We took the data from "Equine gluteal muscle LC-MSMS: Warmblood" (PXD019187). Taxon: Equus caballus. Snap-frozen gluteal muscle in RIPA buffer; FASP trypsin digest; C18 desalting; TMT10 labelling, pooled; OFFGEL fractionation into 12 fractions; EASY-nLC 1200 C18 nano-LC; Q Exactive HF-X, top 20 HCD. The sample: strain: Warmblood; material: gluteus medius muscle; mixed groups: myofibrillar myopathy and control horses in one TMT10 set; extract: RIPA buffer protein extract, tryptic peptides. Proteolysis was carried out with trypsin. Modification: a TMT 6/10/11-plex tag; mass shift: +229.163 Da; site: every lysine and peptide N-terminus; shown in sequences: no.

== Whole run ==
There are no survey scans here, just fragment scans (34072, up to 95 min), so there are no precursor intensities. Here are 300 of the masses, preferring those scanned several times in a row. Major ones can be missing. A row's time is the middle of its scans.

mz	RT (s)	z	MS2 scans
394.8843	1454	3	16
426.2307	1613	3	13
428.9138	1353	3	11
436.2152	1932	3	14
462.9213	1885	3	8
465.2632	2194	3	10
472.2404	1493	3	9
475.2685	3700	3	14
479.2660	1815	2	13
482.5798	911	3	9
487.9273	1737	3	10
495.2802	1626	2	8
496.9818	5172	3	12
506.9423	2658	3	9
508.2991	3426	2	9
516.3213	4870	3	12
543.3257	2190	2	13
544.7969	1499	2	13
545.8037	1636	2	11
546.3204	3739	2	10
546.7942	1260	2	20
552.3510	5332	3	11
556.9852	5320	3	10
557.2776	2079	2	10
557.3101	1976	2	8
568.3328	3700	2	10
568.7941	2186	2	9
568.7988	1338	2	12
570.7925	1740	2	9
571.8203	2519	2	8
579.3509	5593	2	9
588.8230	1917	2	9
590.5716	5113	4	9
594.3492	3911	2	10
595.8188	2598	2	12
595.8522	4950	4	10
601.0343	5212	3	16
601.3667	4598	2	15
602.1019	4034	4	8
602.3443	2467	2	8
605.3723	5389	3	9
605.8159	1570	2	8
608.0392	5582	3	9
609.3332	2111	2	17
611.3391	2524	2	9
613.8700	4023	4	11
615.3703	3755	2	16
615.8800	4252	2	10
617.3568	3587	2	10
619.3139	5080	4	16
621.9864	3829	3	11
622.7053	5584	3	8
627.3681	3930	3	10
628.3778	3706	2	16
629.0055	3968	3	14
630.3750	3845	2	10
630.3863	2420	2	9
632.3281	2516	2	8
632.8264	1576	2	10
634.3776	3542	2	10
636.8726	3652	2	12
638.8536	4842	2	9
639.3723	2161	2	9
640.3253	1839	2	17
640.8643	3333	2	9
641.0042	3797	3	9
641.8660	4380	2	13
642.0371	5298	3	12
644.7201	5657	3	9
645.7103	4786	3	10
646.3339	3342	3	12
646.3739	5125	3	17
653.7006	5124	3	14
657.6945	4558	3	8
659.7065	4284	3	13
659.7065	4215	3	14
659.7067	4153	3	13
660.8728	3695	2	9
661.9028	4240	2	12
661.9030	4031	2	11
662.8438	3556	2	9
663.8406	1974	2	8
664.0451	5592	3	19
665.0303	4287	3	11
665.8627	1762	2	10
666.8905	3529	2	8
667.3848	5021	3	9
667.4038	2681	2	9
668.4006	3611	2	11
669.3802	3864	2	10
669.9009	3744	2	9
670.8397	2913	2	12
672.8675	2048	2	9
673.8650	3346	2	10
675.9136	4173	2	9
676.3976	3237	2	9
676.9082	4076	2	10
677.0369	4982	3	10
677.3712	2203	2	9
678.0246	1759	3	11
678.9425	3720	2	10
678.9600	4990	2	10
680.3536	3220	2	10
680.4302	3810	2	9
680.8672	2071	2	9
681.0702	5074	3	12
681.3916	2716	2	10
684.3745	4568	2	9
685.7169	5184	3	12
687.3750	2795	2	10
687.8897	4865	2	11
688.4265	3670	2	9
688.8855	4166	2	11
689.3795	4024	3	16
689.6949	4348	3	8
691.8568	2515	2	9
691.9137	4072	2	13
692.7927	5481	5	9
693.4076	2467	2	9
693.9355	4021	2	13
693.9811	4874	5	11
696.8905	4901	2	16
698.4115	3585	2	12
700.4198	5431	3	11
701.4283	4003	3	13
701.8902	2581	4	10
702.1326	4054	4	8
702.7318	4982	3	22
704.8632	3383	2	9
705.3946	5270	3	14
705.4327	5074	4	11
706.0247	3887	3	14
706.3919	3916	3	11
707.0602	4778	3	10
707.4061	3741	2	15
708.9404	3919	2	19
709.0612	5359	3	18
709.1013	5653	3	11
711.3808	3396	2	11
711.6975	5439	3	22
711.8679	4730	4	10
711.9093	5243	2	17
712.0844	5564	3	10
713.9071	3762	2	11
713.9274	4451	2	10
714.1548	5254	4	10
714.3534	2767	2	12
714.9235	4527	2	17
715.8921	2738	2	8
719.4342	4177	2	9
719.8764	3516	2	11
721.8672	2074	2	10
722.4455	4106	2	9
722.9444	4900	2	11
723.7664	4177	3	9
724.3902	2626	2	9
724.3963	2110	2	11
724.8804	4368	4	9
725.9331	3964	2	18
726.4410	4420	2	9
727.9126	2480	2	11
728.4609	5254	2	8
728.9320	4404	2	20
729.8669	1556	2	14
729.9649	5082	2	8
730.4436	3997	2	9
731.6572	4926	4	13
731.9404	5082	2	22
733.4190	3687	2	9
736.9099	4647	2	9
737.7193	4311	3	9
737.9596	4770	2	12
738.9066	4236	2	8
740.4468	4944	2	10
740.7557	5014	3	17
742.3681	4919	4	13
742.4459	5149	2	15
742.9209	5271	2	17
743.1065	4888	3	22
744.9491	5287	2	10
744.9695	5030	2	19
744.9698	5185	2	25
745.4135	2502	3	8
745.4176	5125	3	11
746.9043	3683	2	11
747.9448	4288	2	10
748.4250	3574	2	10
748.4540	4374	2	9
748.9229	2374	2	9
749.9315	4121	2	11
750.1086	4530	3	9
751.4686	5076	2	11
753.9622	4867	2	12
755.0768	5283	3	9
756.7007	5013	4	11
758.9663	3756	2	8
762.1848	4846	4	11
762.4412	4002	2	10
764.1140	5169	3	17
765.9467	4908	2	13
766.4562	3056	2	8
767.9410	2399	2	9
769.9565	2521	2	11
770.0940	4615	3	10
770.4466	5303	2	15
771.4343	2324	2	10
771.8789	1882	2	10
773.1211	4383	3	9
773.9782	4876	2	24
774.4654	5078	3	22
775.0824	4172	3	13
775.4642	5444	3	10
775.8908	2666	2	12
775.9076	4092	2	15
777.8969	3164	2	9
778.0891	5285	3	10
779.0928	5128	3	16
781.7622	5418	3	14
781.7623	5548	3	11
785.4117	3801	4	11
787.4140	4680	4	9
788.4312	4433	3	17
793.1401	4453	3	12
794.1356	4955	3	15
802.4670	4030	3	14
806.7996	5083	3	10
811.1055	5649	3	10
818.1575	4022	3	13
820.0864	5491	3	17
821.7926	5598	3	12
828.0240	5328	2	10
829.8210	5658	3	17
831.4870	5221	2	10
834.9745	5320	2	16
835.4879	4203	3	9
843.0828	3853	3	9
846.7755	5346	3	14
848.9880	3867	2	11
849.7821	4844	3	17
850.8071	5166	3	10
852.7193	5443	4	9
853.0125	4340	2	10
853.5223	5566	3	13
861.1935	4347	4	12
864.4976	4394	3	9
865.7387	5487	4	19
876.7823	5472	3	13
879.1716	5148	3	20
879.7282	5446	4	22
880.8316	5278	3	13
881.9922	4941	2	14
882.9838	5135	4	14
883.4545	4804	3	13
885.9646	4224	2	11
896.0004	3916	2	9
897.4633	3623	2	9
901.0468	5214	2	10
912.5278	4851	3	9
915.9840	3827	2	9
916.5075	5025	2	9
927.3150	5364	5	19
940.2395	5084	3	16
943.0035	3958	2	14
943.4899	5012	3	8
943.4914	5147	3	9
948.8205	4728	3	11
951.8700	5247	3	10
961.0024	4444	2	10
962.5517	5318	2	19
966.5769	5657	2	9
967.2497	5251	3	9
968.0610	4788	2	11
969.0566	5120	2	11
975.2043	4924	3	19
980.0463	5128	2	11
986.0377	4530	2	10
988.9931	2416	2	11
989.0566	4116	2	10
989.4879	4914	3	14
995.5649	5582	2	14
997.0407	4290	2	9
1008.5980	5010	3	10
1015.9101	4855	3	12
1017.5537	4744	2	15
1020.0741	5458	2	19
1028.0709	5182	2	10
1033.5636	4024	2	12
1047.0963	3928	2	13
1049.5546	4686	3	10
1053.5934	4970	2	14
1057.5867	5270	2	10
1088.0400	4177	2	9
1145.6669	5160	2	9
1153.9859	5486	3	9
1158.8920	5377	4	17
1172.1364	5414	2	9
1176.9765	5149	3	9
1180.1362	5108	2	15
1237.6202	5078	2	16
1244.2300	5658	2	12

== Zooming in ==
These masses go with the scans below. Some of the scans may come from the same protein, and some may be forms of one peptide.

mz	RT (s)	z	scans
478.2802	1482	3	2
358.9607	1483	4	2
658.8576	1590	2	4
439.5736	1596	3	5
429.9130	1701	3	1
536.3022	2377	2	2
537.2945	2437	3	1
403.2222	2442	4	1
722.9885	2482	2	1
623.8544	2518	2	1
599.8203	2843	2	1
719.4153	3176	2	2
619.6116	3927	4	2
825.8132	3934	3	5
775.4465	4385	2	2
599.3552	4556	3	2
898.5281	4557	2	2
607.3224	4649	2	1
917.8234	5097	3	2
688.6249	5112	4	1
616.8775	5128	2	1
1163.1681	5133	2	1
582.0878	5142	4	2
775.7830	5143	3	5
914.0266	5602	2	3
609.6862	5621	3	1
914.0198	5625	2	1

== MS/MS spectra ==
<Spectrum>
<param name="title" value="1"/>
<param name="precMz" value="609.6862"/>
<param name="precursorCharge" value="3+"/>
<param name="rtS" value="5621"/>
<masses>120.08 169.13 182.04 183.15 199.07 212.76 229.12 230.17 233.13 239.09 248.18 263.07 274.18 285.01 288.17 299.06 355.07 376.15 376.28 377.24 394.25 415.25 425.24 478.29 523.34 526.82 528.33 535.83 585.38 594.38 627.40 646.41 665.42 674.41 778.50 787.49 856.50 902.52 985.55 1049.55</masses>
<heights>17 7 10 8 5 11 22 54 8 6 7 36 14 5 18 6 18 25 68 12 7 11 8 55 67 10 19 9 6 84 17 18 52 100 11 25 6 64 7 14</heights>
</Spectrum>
Top hit: FTPVLDM(ox)LAAFK
Reliability: firm
Peak identities:
immonium F	120.08
internal LD	229.12
tag ion	230.17
internal DM(ox)	263.07
internal LDM(ox)	376.15
y1	376.28
b1	377.24
internal PVLD	425.24
b2	478.29
y2	523.34
y3	594.38
a4	646.41
y4	665.42
b4	674.41
y5	778.50
b5	787.49
b6	902.52
b7-CH4SO	985.55
b7	1049.55

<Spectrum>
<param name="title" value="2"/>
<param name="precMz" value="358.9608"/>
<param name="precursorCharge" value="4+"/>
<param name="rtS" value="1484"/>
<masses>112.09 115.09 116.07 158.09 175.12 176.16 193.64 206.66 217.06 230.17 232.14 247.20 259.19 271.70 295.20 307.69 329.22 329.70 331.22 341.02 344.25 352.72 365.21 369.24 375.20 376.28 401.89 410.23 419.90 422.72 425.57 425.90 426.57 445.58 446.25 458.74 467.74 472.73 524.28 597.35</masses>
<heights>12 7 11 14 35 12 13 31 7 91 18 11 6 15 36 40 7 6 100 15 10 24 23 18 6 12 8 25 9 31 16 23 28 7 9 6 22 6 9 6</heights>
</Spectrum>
Top hit: RIDDDKGR
Reliability: firm
Peak identities:
immonium R-NH3	112.09
y1-NH3	158.09
y1	175.12
b1 2+	193.64
tag ion	230.17
y2	232.14
y3 2+	295.20
b3 2+	307.69
y4 2+	352.72
b4 2+	365.21
y5 2+	410.23
b5 2+	422.72
y6-H2O 2+	458.74
y6 2+	467.74
y7 2+	524.28
b3-NH3	597.35

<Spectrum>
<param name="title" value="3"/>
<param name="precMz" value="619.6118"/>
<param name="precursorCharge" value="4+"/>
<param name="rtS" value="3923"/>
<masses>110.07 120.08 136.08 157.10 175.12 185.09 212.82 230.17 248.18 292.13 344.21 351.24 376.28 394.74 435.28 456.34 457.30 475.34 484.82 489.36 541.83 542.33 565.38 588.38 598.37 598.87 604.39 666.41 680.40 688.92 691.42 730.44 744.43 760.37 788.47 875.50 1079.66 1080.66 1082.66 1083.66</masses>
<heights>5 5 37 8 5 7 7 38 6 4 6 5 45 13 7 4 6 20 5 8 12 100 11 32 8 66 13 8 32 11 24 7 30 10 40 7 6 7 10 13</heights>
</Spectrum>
Top hit: NKPAVDLYQLSPSEVK
Reliability: firm
Peak identities:
immonium Y	136.08
internal SP-CO	157.10
internal SP	185.09
tag ion	230.17
internal YQ	292.13
b1	344.21
b2 2+	351.24
y1	376.28
y5 2+	394.74
b4 2+	435.28
y2	475.34
b5 2+	484.82
b6 2+	542.33
b7 2+	598.87
y3	604.39
b8 2+	680.40
y4	691.42
b9 2+	744.43
y5	788.47
y6	875.50
b6	1083.66

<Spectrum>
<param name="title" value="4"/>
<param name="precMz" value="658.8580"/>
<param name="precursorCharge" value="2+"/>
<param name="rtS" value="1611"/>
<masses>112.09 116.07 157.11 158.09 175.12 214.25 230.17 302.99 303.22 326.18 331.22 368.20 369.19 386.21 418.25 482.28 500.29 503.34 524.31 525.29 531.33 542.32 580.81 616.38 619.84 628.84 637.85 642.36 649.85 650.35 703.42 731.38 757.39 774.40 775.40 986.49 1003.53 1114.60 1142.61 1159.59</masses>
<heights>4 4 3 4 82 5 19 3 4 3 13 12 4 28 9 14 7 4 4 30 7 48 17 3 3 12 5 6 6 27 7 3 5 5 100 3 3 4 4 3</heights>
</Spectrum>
Top hit: TSLEDPNRR
Reliability: firm
Peak identities:
immonium R-NH3	112.09
y1-H2O	157.11
y1-NH3	158.09
y1	175.12
tag ion	230.17
a1	303.22
b1	331.22
internal PNR	368.20
b2	418.25
a3	503.34
y4-H2O	524.31
y4-NH3	525.29
b3	531.33
y4	542.32
prec-H2O 2+	649.85
prec-NH3 2+	650.35
b5-H2O	757.39
b5	775.40
b7	986.49

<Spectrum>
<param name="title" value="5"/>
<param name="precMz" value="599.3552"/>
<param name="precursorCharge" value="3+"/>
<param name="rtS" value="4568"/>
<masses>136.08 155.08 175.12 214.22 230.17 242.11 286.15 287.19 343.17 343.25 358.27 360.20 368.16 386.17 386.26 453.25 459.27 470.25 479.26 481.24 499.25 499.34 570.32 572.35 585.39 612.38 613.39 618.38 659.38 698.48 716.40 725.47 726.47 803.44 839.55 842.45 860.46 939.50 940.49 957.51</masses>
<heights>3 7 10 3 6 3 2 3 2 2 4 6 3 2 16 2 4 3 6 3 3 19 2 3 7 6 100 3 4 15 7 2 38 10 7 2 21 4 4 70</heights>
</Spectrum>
Top hit: GVINILPGSGSLVGQR
Reliability: firm
Peak identities:
internal PG	155.08
y1	175.12
tag ion	230.17
internal PGS	242.11
y2-NH3	286.15
b1	287.19
y3-NH3	343.17
a2	358.27
y3	360.20
internal PGSGS	386.17
b2	386.26
y4	459.27
y10-H2O 2+	470.25
y10 2+	479.26
internal PGSGSL	499.25
b3	499.34
y5	572.35
a4	585.39
b4	613.39
y6	659.38
a5	698.48
y7	716.40
b5	726.47
y8	803.44
b6	839.55
y9-H2O	842.45
y9	860.46
y10-H2O	939.50
y10-NH3	940.49
y10	957.51

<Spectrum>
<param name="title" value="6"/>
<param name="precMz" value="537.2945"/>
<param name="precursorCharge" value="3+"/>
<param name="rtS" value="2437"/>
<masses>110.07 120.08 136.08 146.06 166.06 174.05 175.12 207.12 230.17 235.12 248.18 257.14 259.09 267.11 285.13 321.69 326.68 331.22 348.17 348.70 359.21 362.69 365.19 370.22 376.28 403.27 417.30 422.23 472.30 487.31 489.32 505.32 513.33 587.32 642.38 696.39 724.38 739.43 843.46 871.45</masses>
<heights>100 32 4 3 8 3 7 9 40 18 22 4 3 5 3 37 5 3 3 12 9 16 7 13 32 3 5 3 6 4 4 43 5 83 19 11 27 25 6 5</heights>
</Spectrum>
Top hit: ELDHFPHEK
Reliability: firm
Peak identities:
immonium H	110.07
immonium F	120.08
internal PH-CO	207.12
tag ion	230.17
internal PH	235.12
internal HF-CO	257.14
internal HE	267.11
internal HF	285.13
y3 2+	321.69
a1	331.22
b1	359.21
b4 2+	362.69
y4 2+	370.22
y1	376.28
b2	472.30
y2-H2O	487.31
y2	505.32
b3	587.32
y3	642.38
a4	696.39
b4	724.38
y4	739.43
a5	843.46
b5	871.45

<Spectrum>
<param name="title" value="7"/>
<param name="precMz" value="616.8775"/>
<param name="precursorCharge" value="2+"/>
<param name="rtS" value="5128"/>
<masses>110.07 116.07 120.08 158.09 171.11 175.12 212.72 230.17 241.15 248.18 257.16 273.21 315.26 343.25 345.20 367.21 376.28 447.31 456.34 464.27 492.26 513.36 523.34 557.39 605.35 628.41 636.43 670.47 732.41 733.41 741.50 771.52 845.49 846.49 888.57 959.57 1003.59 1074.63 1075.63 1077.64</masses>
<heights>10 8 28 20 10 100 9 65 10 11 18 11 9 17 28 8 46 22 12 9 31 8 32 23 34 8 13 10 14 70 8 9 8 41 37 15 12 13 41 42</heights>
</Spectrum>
Top hit: DFIQLLVR
Reliability: firm
Peak identities:
immonium F	120.08
y1-NH3	158.09
y1	175.12
tag ion	230.17
y2-NH3	257.16
b1	345.20
a2	464.27
b2	492.26
b3	605.35
y5	628.41
b4	733.41
y6	741.50
b5	846.49
y7	888.57
b6	959.57

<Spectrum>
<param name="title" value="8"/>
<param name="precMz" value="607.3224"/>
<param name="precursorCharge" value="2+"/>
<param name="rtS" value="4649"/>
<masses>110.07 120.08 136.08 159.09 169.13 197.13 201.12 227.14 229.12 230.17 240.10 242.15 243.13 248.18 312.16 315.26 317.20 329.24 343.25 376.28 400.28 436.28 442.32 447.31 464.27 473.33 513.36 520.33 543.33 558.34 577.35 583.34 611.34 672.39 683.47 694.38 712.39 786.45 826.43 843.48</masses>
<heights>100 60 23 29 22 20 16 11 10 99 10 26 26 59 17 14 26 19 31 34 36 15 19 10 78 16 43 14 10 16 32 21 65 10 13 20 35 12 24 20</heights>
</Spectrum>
Top hit: SFFTNQQL
Reliability: firm
Peak identities:
immonium F	120.08
tag ion	230.17
y2-H2O	242.15
y2-NH3	243.13
b1	317.20
a2	436.28
b2	464.27
a3	583.34
b3	611.34
b4-H2O	694.38
b4	712.39
b5	826.43

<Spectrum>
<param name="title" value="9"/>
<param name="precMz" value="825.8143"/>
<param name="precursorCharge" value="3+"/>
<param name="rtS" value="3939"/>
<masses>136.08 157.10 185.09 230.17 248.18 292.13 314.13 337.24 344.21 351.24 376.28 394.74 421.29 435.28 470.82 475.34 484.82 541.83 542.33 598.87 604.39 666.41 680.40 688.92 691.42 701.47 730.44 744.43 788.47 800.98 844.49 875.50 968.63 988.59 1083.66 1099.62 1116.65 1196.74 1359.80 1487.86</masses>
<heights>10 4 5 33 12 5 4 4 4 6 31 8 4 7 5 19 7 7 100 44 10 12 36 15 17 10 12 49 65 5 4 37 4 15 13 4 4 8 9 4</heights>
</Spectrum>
The same neutral mass as scan 3, at another charge and at about the same time. Recurring here: that scan's b9 2+, y1, y2, y3, y4, y5, y5 2+ and y6.
Top hit: NKPAVDLYQLSPSEVK
Reliability: firm
Peak identities:
immonium Y	136.08
internal SP-CO	157.10
internal SP	185.09
tag ion	230.17
internal YQ	292.13
internal PSE	314.13
b1	344.21
b2 2+	351.24
y1	376.28
y5 2+	394.74
b4 2+	435.28
y2	475.34
b5 2+	484.82
b6 2+	542.33
b7 2+	598.87
y3	604.39
b8 2+	680.40
y4	691.42
b2	701.47
b9 2+	744.43
y5	788.47
b10 2+	800.98
b11 2+	844.49
y6	875.50
b5	968.63
y7	988.59
b6	1083.66
y8-NH3	1099.62
y8	1116.65
b7	1196.74
b8	1359.80
b9	1487.86

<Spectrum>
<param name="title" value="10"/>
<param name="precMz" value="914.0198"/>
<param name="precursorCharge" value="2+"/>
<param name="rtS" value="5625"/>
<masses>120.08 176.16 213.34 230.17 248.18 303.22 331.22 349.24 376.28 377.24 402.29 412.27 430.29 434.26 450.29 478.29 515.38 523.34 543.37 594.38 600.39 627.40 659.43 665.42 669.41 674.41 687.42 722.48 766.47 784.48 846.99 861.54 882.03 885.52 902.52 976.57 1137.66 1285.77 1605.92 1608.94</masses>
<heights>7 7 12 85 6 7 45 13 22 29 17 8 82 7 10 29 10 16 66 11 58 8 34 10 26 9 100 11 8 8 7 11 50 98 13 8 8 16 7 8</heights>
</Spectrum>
The same neutral mass as scan 1, in a different charge state and at about the same time. Recurring here: scan 1's b1, b2, b4, b6, y1, y2, y3 and y4.
Top hit: FTPVLDM(ox)LAAFK
Reliability: firm
Peak identities:
immonium F	120.08
tag ion	230.17
a1	349.24
y1	376.28
b1	377.24
a2	450.29
b2	478.29
y2	523.34
y3	594.38
y4	665.42
b4	674.41
y6-CH4SO	861.54
prec-CH4SO 2+	882.03
b6	902.52
y7-CH4SO	976.57
y10-CH4SO	1285.77

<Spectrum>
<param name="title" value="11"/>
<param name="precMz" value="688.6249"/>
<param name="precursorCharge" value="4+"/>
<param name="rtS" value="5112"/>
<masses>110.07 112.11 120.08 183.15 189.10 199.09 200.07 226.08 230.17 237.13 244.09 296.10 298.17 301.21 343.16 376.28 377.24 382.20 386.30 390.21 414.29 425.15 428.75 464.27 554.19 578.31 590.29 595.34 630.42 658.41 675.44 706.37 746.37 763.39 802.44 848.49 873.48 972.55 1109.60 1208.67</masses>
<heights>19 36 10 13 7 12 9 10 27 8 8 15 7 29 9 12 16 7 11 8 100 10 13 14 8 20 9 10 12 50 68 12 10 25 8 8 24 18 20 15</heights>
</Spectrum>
Top hit: FSNQGPLENDLVVHVALVAESQR
Reliability: good
Peak identities:
immonium H	110.07
immonium F	120.08
tag ion	230.17
internal NDL	343.16
b1	377.24
y3	390.21
b2	464.27
b3	578.31
y5	590.29
b4	706.37
b5-NH3	746.37
b5	763.39
y7	802.44
y8	873.48
y9	972.55
y10	1109.60
y11	1208.67

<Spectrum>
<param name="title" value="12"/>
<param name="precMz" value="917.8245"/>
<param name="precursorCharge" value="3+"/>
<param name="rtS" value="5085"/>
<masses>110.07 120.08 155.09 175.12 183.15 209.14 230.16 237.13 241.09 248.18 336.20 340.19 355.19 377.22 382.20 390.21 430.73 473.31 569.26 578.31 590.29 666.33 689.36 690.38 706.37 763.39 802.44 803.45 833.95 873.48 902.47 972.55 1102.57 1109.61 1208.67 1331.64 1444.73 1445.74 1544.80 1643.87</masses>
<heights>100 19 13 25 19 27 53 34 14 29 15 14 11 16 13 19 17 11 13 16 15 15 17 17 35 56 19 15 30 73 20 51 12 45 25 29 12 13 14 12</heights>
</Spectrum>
The same neutral mass as scan 11, at another charge and at about the same time. The peaks in common include that scan's b5, y3, y5, y7, y8, y9, y10 and y11.
Top hit: FSNQGPLENDLVVHVALVAESQR
Reliability: firm
Peak identities:
immonium H	110.07
immonium F	120.08
y1	175.12
internal VH-CO	209.14
internal VH	237.13
internal PLE	340.19
y3	390.21
internal PLEND	569.26
b3	578.31
y5	590.29
y6	689.36
b4	706.37
b5	763.39
y7	802.44
y8	873.48
y9	972.55
b8	1102.57
y10	1109.61
y11	1208.67
b10	1331.64
b11	1444.73
b11 M+1	1445.74

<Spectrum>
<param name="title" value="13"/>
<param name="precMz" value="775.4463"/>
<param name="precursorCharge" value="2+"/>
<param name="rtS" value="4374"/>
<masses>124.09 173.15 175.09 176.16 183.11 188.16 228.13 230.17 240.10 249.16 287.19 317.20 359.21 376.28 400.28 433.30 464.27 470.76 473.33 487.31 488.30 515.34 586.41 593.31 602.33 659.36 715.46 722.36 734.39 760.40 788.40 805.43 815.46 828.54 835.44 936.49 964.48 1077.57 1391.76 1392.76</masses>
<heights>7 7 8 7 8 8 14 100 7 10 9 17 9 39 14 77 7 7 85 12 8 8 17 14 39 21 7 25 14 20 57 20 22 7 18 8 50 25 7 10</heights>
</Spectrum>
Top hit: SFEELELPK
Reliability: firm
Peak identities:
tag ion	230.17
b1	317.20
y1	376.28
b2	464.27
y2	473.33
y3	586.41
b3	593.31
y4	715.46
b4	722.36
y5	828.54
b5	835.44
a6	936.49
b6	964.48
b7	1077.57

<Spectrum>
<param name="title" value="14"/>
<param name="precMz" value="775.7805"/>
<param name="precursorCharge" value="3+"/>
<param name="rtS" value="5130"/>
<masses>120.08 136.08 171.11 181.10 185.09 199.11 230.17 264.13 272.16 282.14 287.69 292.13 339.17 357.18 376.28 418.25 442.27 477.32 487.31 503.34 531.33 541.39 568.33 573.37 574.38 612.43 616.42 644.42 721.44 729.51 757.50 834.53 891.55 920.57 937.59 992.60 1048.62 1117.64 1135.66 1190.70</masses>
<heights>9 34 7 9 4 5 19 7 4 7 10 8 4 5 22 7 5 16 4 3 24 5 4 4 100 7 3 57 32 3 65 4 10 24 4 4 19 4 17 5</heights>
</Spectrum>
Top hit: STLLLYQSPTTGLFPTK
Reliability: firm
Peak identities:
immonium F	120.08
immonium Y	136.08
internal GL	171.11
internal PT-H2O	181.10
internal SP	185.09
internal PT	199.11
tag ion	230.17
internal YQ-CO	264.13
internal TGL	272.16
y3 2+	287.69
internal YQ	292.13
internal PTTG	357.18
y1	376.28
b2	418.25
y2	477.32
a3	503.34
b3	531.33
y3	574.38
a4	616.42
b4	644.42
y4	721.44
a5	729.51
b5	757.50
y5	834.53
y6	891.55
b6	920.57
y7	992.60
b7	1048.62
b8-H2O	1117.64
b8	1135.66
y9	1190.70

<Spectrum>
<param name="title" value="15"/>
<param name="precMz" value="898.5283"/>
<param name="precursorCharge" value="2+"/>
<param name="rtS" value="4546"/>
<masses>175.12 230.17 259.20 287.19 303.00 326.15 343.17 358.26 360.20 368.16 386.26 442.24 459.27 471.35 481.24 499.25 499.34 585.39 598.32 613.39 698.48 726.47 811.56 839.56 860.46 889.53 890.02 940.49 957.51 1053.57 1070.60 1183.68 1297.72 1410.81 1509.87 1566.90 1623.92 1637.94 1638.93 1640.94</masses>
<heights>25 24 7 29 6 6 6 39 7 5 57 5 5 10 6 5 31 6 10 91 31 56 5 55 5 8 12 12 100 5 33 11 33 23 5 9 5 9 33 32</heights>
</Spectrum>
The same neutral mass as scan 5, at another charge and at about the same time. Recurring here: that scan's b4, b5, b6, y1, y3, y4, y9 and y10.
Top hit: GVINILPGSGSLVGQR
Reliability: firm
Peak identities:
y1	175.12
tag ion	230.17
a1	259.20
b1	287.19
y3-NH3	343.17
a2	358.26
y3	360.20
b2	386.26
y4-NH3	442.24
y4	459.27
a3	471.35
internal PGSGSL	499.25
b3	499.34
a4	585.39
b4	613.39
a5	698.48
b5	726.47
a6	811.56
b6	839.56
y9	860.46
prec-H2O 2+	889.53
prec-NH3 2+	890.02
y10-NH3	940.49
y10	957.51
y11-NH3	1053.57
y11	1070.60
y12	1183.68
y13	1297.72
y14	1410.81
y15	1509.87

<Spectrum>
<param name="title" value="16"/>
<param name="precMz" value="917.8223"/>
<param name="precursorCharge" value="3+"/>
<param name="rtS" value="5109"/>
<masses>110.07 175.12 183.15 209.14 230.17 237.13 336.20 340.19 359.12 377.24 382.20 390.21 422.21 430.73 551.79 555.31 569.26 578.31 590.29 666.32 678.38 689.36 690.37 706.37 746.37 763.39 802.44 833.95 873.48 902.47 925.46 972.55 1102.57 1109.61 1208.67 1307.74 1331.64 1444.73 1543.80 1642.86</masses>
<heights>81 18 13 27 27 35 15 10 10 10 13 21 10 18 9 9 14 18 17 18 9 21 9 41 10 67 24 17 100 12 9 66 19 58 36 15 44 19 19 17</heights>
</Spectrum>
Same precursor as scan 12 and at about the same time. Recurring here: that scan's y3, y5, y6, y7, y8, y9, y10 and y11.
Top hit: FSNQGPLENDLVVHVALVAESQR
Reliability: firm
Peak identities:
immonium H	110.07
y1	175.12
internal VH-CO	209.14
tag ion	230.17
internal VH	237.13
internal VVH	336.20
internal PLE	340.19
internal END	359.12
b1	377.24
y3	390.21
y10 2+	555.31
internal PLEND	569.26
b3	578.31
y5	590.29
a4	678.38
y6	689.36
b4	706.37
b5-NH3	746.37
b5	763.39
y7	802.44
y8	873.48
y9	972.55
b8	1102.57
y10	1109.61
y11	1208.67
y12	1307.74
b10	1331.64
b11	1444.73
b12	1543.80
b13	1642.86

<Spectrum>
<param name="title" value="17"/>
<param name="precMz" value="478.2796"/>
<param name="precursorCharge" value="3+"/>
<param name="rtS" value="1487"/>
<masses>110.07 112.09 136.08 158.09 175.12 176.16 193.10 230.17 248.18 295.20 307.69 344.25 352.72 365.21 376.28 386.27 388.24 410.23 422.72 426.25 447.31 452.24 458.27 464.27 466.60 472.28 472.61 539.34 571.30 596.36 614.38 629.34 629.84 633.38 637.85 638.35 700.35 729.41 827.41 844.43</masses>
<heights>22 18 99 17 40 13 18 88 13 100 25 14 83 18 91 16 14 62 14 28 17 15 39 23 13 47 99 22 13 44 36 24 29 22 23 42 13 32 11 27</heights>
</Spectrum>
Same neutral mass as scan 2, in a different charge state and at about the same time. Recurring here: scan 2's b3 2+, b4 2+, b5 2+, y1, y3 2+, y4 2+ and y5 2+.
Top hit: RIDDDKGR
Reliability: firm
Peak identities:
immonium R-NH3	112.09
y1-NH3	158.09
y1	175.12
tag ion	230.17
y3 2+	295.20
b3 2+	307.69
y4 2+	352.72
b4 2+	365.21
b1	386.27
y5 2+	410.23
b5 2+	422.72
prec-H2O 3+	472.28
prec-NH3 3+	472.61
b3	614.38
b4	729.41
b5-NH3	827.41
b5	844.43

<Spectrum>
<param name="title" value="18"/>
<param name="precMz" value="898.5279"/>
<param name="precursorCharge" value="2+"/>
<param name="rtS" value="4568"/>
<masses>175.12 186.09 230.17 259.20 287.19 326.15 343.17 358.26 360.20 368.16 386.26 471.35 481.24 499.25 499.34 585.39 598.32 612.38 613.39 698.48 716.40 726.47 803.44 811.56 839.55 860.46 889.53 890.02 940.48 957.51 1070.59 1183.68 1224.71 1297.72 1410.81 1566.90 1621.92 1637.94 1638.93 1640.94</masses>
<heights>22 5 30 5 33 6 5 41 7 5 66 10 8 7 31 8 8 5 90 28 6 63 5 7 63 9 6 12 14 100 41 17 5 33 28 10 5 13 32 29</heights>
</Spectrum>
Same precursor as scan 15 and at about the same time. The peaks in common include that scan's y1, y3, y9, y10, y11, y12, y13 and y14.
Top hit: GVINILPGSGSLVGQR
Reliability: firm
Peak identities:
y1	175.12
internal GQ	186.09
tag ion	230.17
a1	259.20
b1	287.19
y3-NH3	343.17
a2	358.26
y3	360.20
b2	386.26
a3	471.35
internal PGSGSL	499.25
b3	499.34
a4	585.39
b4	613.39
a5	698.48
y7	716.40
b5	726.47
y8	803.44
a6	811.56
b6	839.55
y9	860.46
prec-H2O 2+	889.53
prec-NH3 2+	890.02
y10-NH3	940.48
y10	957.51
y11	1070.59
y12	1183.68
b11	1224.71
y13	1297.72
y14	1410.81

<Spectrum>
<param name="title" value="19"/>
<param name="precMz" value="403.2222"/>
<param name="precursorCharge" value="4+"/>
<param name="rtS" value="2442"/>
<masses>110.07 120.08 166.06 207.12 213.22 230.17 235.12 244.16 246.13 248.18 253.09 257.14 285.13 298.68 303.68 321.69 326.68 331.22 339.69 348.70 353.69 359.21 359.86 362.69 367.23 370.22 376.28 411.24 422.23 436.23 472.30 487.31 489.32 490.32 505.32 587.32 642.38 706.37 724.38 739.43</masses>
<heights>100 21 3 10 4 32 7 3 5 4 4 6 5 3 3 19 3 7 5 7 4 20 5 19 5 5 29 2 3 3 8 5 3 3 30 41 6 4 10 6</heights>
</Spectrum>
The same neutral mass as scan 6, in a different charge state and at about the same time. Shared peaks include scan 6's b4, b4 2+, y1, y2, y3, y3 2+, y4 and y4 2+.
Top hit: ELDHFPHEK
Reliability: firm
Peak identities:
immonium H	110.07
immonium F	120.08
internal PH-CO	207.12
tag ion	230.17
internal PH	235.12
y2-H2O 2+	244.16
internal DH	253.09
internal HF-CO	257.14
internal HF	285.13
y3 2+	321.69
a1	331.22
b4-H2O 2+	353.69
b1	359.21
b4 2+	362.69
y4 2+	370.22
y1	376.28
b5 2+	436.23
b2	472.30
y2-H2O	487.31
y2	505.32
b3	587.32
y3	642.38
b4-H2O	706.37
b4	724.38
y4	739.43

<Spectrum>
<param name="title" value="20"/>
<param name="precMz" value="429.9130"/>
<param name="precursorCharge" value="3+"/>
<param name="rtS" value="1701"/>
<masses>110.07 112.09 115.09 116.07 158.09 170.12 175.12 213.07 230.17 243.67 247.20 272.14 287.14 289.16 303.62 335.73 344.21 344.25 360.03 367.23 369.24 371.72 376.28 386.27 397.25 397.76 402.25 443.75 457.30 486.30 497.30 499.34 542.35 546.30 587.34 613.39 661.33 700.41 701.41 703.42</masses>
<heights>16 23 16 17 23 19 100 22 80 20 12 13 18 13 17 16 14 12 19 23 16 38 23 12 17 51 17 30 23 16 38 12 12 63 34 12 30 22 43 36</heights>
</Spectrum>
Top hit: RQIDGSLNR
Reliability: firm
Peak identities:
immonium R-NH3	112.09
y1-NH3	158.09
y1	175.12
tag ion	230.17
y2-NH3	272.14
y2	289.16
b4 2+	371.72
b1	386.27
y3	402.25
b6 2+	443.75
b2-NH3	497.30
y5	546.30
y6	661.33

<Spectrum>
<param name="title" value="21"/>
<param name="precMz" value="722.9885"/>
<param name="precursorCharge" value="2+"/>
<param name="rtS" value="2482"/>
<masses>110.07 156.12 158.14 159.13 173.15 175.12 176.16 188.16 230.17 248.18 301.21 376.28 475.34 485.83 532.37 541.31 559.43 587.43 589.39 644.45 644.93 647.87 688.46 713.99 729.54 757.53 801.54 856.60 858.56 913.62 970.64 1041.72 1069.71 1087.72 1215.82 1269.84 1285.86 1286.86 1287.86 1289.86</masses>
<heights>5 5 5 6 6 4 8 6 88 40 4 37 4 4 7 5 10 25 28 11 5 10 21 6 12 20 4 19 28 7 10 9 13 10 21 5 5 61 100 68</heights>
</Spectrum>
Top hit: KGIVGGVK
Reliability: firm
Peak identities:
tag ion	230.17
y1	376.28
y2	475.34
b6 2+	485.83
y3	532.37
a1	559.43
b1	587.43
y4	589.39
b2	644.45
y5	688.46
prec-H2O 2+	713.99
a3	729.54
b3	757.53
y6	801.54
b4	856.60
y7	858.56
b5	913.62
b6	970.64
a7	1041.72
b7	1069.71

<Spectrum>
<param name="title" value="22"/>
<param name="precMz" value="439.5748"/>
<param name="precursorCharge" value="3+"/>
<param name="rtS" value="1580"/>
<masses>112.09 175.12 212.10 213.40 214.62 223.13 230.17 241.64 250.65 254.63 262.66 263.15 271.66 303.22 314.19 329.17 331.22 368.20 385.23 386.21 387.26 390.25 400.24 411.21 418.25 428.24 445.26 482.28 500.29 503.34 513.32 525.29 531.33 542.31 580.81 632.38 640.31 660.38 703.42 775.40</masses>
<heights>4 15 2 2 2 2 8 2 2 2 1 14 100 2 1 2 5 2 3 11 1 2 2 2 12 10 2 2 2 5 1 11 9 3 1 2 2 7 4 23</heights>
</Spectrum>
Same neutral mass as scan 4, in a different charge state. Shared peaks include scan 4's b1, b2, b3, b5, y1 and y4.
Top hit: TSLEDPNRR
Reliability: firm
Peak identities:
immonium R-NH3	112.09
y1	175.12
internal PN	212.10
y3-NH3 2+	214.62
y3 2+	223.13
tag ion	230.17
y4-NH3 2+	263.15
y4 2+	271.66
a1	303.22
y2-NH3	314.19
y5 2+	329.17
b1	331.22
internal PNR	368.20
a2	390.25
b2-H2O	400.24
b2	418.25
y3-NH3	428.24
y3	445.26
a3	503.34
b3-H2O	513.32
y4-NH3	525.29
b3	531.33
y4	542.31
a4	632.38
y5-NH3	640.31
b4	660.38
b5	775.40

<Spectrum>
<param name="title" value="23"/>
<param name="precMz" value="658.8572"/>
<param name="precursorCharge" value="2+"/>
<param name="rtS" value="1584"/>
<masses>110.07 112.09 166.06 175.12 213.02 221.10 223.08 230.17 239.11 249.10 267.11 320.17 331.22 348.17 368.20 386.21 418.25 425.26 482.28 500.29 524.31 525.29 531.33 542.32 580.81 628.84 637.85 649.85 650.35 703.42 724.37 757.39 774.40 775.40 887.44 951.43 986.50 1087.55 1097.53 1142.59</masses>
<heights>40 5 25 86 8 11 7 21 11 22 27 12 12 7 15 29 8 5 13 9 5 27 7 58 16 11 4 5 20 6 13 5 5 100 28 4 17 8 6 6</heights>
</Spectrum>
The same precursor as scan 4 and at about the same time. Recurring here: scan 4's b1, b2, b3, b5, b7, y1 and y4.
Top hit: TSLEDPNRR
Reliability: firm
Peak identities:
immonium R-NH3	112.09
y1	175.12
tag ion	230.17
y5-H2O 2+	320.17
b1	331.22
internal PNR	368.20
b2	418.25
y4-H2O	524.31
y4-NH3	525.29
b3	531.33
y4	542.32
prec-H2O 2+	649.85
prec-NH3 2+	650.35
b5-H2O	757.39
b5	775.40
b7	986.50
b8	1142.59

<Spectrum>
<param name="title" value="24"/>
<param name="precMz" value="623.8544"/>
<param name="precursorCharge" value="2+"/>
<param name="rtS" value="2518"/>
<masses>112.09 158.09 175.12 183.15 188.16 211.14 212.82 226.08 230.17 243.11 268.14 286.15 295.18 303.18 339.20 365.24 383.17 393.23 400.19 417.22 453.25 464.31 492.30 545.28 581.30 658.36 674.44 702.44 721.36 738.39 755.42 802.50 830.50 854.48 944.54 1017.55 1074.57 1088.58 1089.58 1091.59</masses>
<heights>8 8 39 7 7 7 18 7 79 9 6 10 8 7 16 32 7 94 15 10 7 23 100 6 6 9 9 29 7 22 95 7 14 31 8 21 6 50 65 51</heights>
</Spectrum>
Top hit: YVPLQNQR
Reliability: firm
Peak identities:
immonium R-NH3	112.09
y1-NH3	158.09
y1	175.12
internal PL-CO	183.15
internal PL	211.14
tag ion	230.17
internal QN	243.11
y2-NH3	286.15
y2	303.18
internal PLQ	339.20
a1	365.24
b1	393.23
y3-NH3	400.19
y3	417.22
internal PLQN	453.25
a2	464.31
b2	492.30
y4	545.28
internal PLQNQ	581.30
y5	658.36
a4	674.44
b4	702.44
y6-NH3	738.39
y6	755.42
a5	802.50
b5	830.50
y7	854.48
b6	944.54

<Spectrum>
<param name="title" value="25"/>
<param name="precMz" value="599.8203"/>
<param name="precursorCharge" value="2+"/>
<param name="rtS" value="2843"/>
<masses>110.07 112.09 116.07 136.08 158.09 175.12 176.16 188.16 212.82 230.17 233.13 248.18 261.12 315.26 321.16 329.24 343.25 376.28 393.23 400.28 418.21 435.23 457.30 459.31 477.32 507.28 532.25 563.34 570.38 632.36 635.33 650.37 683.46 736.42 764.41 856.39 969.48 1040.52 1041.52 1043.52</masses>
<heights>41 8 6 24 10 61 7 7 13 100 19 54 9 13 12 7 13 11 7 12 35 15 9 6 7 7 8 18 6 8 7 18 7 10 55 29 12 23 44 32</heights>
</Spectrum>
Top hit: LGYSNPYR
Reliability: firm
Peak identities:
immonium R-NH3	112.09
immonium Y	136.08
y1-NH3	158.09
y1	175.12
tag ion	230.17
internal PY-CO	233.13
internal PY	261.12
a1	315.26
y2-NH3	321.16
b1	343.25
b2	400.28
y3-NH3	418.21
y3	435.23
y4-NH3	532.25
b3	563.34
b4-H2O	632.36
b4	650.37
a5	736.42
b5	764.41
y7	856.39

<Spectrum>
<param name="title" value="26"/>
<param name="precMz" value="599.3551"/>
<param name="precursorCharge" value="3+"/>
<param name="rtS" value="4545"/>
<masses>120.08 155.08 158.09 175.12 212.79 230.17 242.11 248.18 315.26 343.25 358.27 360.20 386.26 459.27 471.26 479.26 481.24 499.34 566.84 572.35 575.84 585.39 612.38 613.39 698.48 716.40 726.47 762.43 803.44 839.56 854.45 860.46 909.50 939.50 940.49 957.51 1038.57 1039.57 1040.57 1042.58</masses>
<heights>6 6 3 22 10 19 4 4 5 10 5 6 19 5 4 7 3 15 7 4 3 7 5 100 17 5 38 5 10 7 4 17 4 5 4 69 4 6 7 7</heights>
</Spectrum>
The same precursor as scan 5 and at about the same time. Recurring here: scan 5's y3, y4, y5, y7, y8, y9, y10 and y10 2+.
Top hit: GVINILPGSGSLVGQR
Reliability: firm
Peak identities:
internal PG	155.08
y1-NH3	158.09
y1	175.12
tag ion	230.17
internal PGS	242.11
a2	358.27
y3	360.20
b2	386.26
y4	459.27
y10 2+	479.26
b3	499.34
y5	572.35
a4	585.39
b4	613.39
a5	698.48
y7	716.40
b5	726.47
y8	803.44
b6	839.56
y9	860.46
y10-H2O	939.50
y10-NH3	940.49
y10	957.51

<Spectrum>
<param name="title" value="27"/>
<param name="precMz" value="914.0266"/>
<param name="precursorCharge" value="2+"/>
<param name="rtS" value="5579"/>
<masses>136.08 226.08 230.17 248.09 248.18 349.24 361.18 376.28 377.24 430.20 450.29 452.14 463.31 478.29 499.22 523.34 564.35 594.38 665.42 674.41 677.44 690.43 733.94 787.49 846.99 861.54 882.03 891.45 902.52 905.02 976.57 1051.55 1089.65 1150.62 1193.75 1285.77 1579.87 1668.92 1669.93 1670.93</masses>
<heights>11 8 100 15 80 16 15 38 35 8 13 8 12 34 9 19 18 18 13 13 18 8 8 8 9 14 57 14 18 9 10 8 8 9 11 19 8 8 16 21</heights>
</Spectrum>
The same neutral mass as scan 1, in a different charge state. Shared peaks include scan 1's b2, b4, b5, b6, y1, y2, y3 and y4.
Top hit: FTPVLDM(ox)LAAFK
Reliability: firm
Peak identities:
tag ion	230.17
a1	349.24
y1	376.28
b1	377.24
a2	450.29
b2	478.29
y2	523.34
y3	594.38
y4	665.42
b4	674.41
b5	787.49
y6-CH4SO	861.54
prec-CH4SO 2+	882.03
b6	902.52
prec-H2O 2+	905.02
y7-CH4SO	976.57
y8-CH4SO	1089.65
y10-CH4SO	1285.77

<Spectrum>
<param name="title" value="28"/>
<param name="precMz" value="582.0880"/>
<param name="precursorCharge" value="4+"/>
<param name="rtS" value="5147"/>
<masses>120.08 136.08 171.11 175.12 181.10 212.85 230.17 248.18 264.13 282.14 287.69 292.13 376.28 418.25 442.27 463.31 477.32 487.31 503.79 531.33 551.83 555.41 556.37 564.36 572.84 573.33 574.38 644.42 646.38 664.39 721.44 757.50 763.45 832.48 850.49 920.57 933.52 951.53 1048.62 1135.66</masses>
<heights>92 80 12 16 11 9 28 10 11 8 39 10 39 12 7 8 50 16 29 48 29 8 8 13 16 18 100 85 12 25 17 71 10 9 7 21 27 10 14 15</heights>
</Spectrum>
Same neutral mass as scan 14, in a different charge state and at about the same time. The peaks in common include scan 14's b6, b7, b8, y1, y2, y3, y3 2+ and y4.
Top hit: STLLLYQSPTTGLFPTK
Reliability: firm
Peak identities:
immonium F	120.08
immonium Y	136.08
internal GL	171.11
tag ion	230.17
internal YQ-CO	264.13
y3 2+	287.69
internal YQ	292.13
y1	376.28
b2	418.25
y2	477.32
b3	531.33
y3-H2O	556.37
y3	574.38
b4	644.42
y4	721.44
b5	757.50
b6	920.57
b7	1048.62
b8	1135.66

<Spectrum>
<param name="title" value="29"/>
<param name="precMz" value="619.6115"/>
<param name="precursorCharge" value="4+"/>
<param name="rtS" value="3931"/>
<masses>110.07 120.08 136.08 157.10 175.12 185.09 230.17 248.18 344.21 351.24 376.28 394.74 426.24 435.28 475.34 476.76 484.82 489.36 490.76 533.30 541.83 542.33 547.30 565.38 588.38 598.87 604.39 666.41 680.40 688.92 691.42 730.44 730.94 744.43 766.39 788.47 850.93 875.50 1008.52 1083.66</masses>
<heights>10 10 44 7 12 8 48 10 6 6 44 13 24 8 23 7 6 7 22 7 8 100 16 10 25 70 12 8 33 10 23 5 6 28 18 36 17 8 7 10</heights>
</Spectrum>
Same precursor as scan 3 and at about the same time. Shared peaks include scan 3's b9 2+, y1, y2, y3, y4, y5, y5 2+ and y6.
Top hit: NKPAVDLYQLSPSEVK
Reliability: firm
Peak identities:
immonium Y	136.08
internal SP-CO	157.10
internal SP	185.09
tag ion	230.17
b1	344.21
b2 2+	351.24
y1	376.28
y5 2+	394.74
internal QLSP	426.24
b4 2+	435.28
y2	475.34
b5 2+	484.82
b6 2+	542.33
b7 2+	598.87
y3	604.39
b8 2+	680.40
y4	691.42
b9 2+	744.43
y5	788.47
y6	875.50
b6	1083.66

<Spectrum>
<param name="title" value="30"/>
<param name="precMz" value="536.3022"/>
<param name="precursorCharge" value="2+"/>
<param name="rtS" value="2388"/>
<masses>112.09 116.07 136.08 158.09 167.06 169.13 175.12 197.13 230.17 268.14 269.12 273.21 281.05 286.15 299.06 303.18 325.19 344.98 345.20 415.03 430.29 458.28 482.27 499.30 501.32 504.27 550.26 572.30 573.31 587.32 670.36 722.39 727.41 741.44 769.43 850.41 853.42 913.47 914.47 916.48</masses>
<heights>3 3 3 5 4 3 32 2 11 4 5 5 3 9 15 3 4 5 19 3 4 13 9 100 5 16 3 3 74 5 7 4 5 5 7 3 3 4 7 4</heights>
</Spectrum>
Top hit: DIDPVQR
Reliability: firm
Peak identities:
immonium R-NH3	112.09
y1-NH3	158.09
internal PV-CO	169.13
y1	175.12
internal PV	197.13
tag ion	230.17
y2-NH3	286.15
y2	303.18
internal PVQ	325.19
b1	345.20
a2	430.29
b2	458.28
y4-NH3	482.27
y4	499.30
b3	573.31
b4	670.36
y6	727.41
a5	741.44
b5	769.43

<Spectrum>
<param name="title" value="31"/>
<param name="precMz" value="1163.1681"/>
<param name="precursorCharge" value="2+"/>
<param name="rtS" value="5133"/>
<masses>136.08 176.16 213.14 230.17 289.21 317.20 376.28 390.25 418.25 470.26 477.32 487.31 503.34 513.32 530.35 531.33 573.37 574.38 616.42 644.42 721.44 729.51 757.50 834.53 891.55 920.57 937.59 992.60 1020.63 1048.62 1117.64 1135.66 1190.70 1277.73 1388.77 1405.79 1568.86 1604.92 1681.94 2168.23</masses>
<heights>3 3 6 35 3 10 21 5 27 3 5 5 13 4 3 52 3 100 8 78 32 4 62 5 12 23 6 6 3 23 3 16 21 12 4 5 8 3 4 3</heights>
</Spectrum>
Same neutral mass as scan 28, at another charge and at about the same time. Shared peaks include that scan's b5, b6, b7, b8, y1, y2, y3 and y4.
Top hit: STLLLYQSPTTGLFPTK
Reliability: firm
Peak identities:
immonium Y	136.08
tag ion	230.17
a1	289.21
b1	317.20
y1	376.28
a2	390.25
b2	418.25
internal PTTGL	470.26
y2	477.32
a3	503.34
b3-H2O	513.32
b3	531.33
y3	574.38
a4	616.42
b4	644.42
y4	721.44
a5	729.51
b5	757.50
y5	834.53
y6	891.55
b6	920.57
y7	992.60
a7	1020.63
b7	1048.62
b8-H2O	1117.64
b8	1135.66
y9	1190.70
y10	1277.73
y11-NH3	1388.77
y11	1405.79
y12	1568.86
b13	1604.92
y13	1681.94

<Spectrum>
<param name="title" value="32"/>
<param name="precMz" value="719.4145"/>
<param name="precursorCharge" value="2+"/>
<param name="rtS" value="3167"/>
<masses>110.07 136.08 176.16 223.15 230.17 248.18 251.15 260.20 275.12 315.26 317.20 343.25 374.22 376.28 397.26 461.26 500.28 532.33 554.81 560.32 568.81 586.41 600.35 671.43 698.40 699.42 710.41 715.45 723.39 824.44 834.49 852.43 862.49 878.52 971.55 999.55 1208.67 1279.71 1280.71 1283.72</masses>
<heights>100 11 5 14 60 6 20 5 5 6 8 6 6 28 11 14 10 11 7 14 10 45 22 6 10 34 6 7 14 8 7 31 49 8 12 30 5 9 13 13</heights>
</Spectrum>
Top hit: SGSVYEPLK
Reliability: firm
Peak identities:
immonium Y	136.08
tag ion	230.17
b1	317.20
b2	374.22
y1	376.28
b3	461.26
a4	532.33
b4	560.32
y3	586.41
prec-H2O 2+	710.41
y4	715.45
b5	723.39
a6	824.44
b6	852.43
y5	878.52

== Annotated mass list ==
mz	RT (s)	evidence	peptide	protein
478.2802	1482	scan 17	RIDDDKGR	PHKB
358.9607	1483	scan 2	RIDDDKGR	PHKB
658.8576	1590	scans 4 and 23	TSLEDPNRR	PHKB
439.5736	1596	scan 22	TSLEDPNRR	PHKB
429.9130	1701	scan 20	RQIDGSLNR	PHKB
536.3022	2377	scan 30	DIDPVQR	PHKB
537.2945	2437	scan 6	ELDHFPHEK	FECH
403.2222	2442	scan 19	ELDHFPHEK	FECH
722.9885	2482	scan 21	KGIVGGVK	PHKB
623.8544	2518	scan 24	YVPLQNQR	PHKB
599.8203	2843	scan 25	LGYSNPYR	FECH
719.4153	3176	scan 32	SGSVYEPLK	PHKB
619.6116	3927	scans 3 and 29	NKPAVDLYQLSPSEVK	PHKB
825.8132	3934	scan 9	NKPAVDLYQLSPSEVK	PHKB
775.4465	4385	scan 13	SFEELELPK	PHKB
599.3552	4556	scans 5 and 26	GVINILPGSGSLVGQR	ALDH1L1
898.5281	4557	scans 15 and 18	GVINILPGSGSLVGQR	ALDH1L1
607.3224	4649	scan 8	SFFTNQQL	FECH
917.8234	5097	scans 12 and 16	FSNQGPLENDLVVHVALVAESQR	PHKB
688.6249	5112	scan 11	FSNQGPLENDLVVHVALVAESQR	PHKB
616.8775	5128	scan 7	DFIQLLVR	ALDH1L1
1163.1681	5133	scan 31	STLLLYQSPTTGLFPTK	PHKB
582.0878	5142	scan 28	STLLLYQSPTTGLFPTK	PHKB
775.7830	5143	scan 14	STLLLYQSPTTGLFPTK	PHKB
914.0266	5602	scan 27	FTPVLDM(ox)LAAFK	PHKB
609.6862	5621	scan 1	FTPVLDM(ox)LAAFK	PHKB
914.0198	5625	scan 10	FTPVLDM(ox)LAAFK	PHKB

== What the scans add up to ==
- Scans 1, 2, 3, 4, 9, 10, 11, 12, 13, 14, 16, 17, 20, 21, 22, 23, 24, 27, 28, 29, 30, 31 and 32: 12 peptides of Phosphorylase b kinase regulatory subunit (PHKB, A0A3Q2HJD6). These scans cover residues 25-33, 58-74, 103-110, 340-348, 463-477, 483-505, 631-650, 684-692, 893-908 and 928-936 of its 1093 residues.
- Scans 5, 7, 15, 18 and 26: 2 peptides of 10-formyltetrahydrofolate dehydrogenase (ALDH1L1, H9H007). These scans cover residues 398-405 and 633-648 of its 914 residues.
- Scans 6, 8, 19 and 25: 3 peptides of Ferrochelatase (FECH, F6SY68). These scans cover residues 172-180, 219-226 and 344-351 of its 351 residues.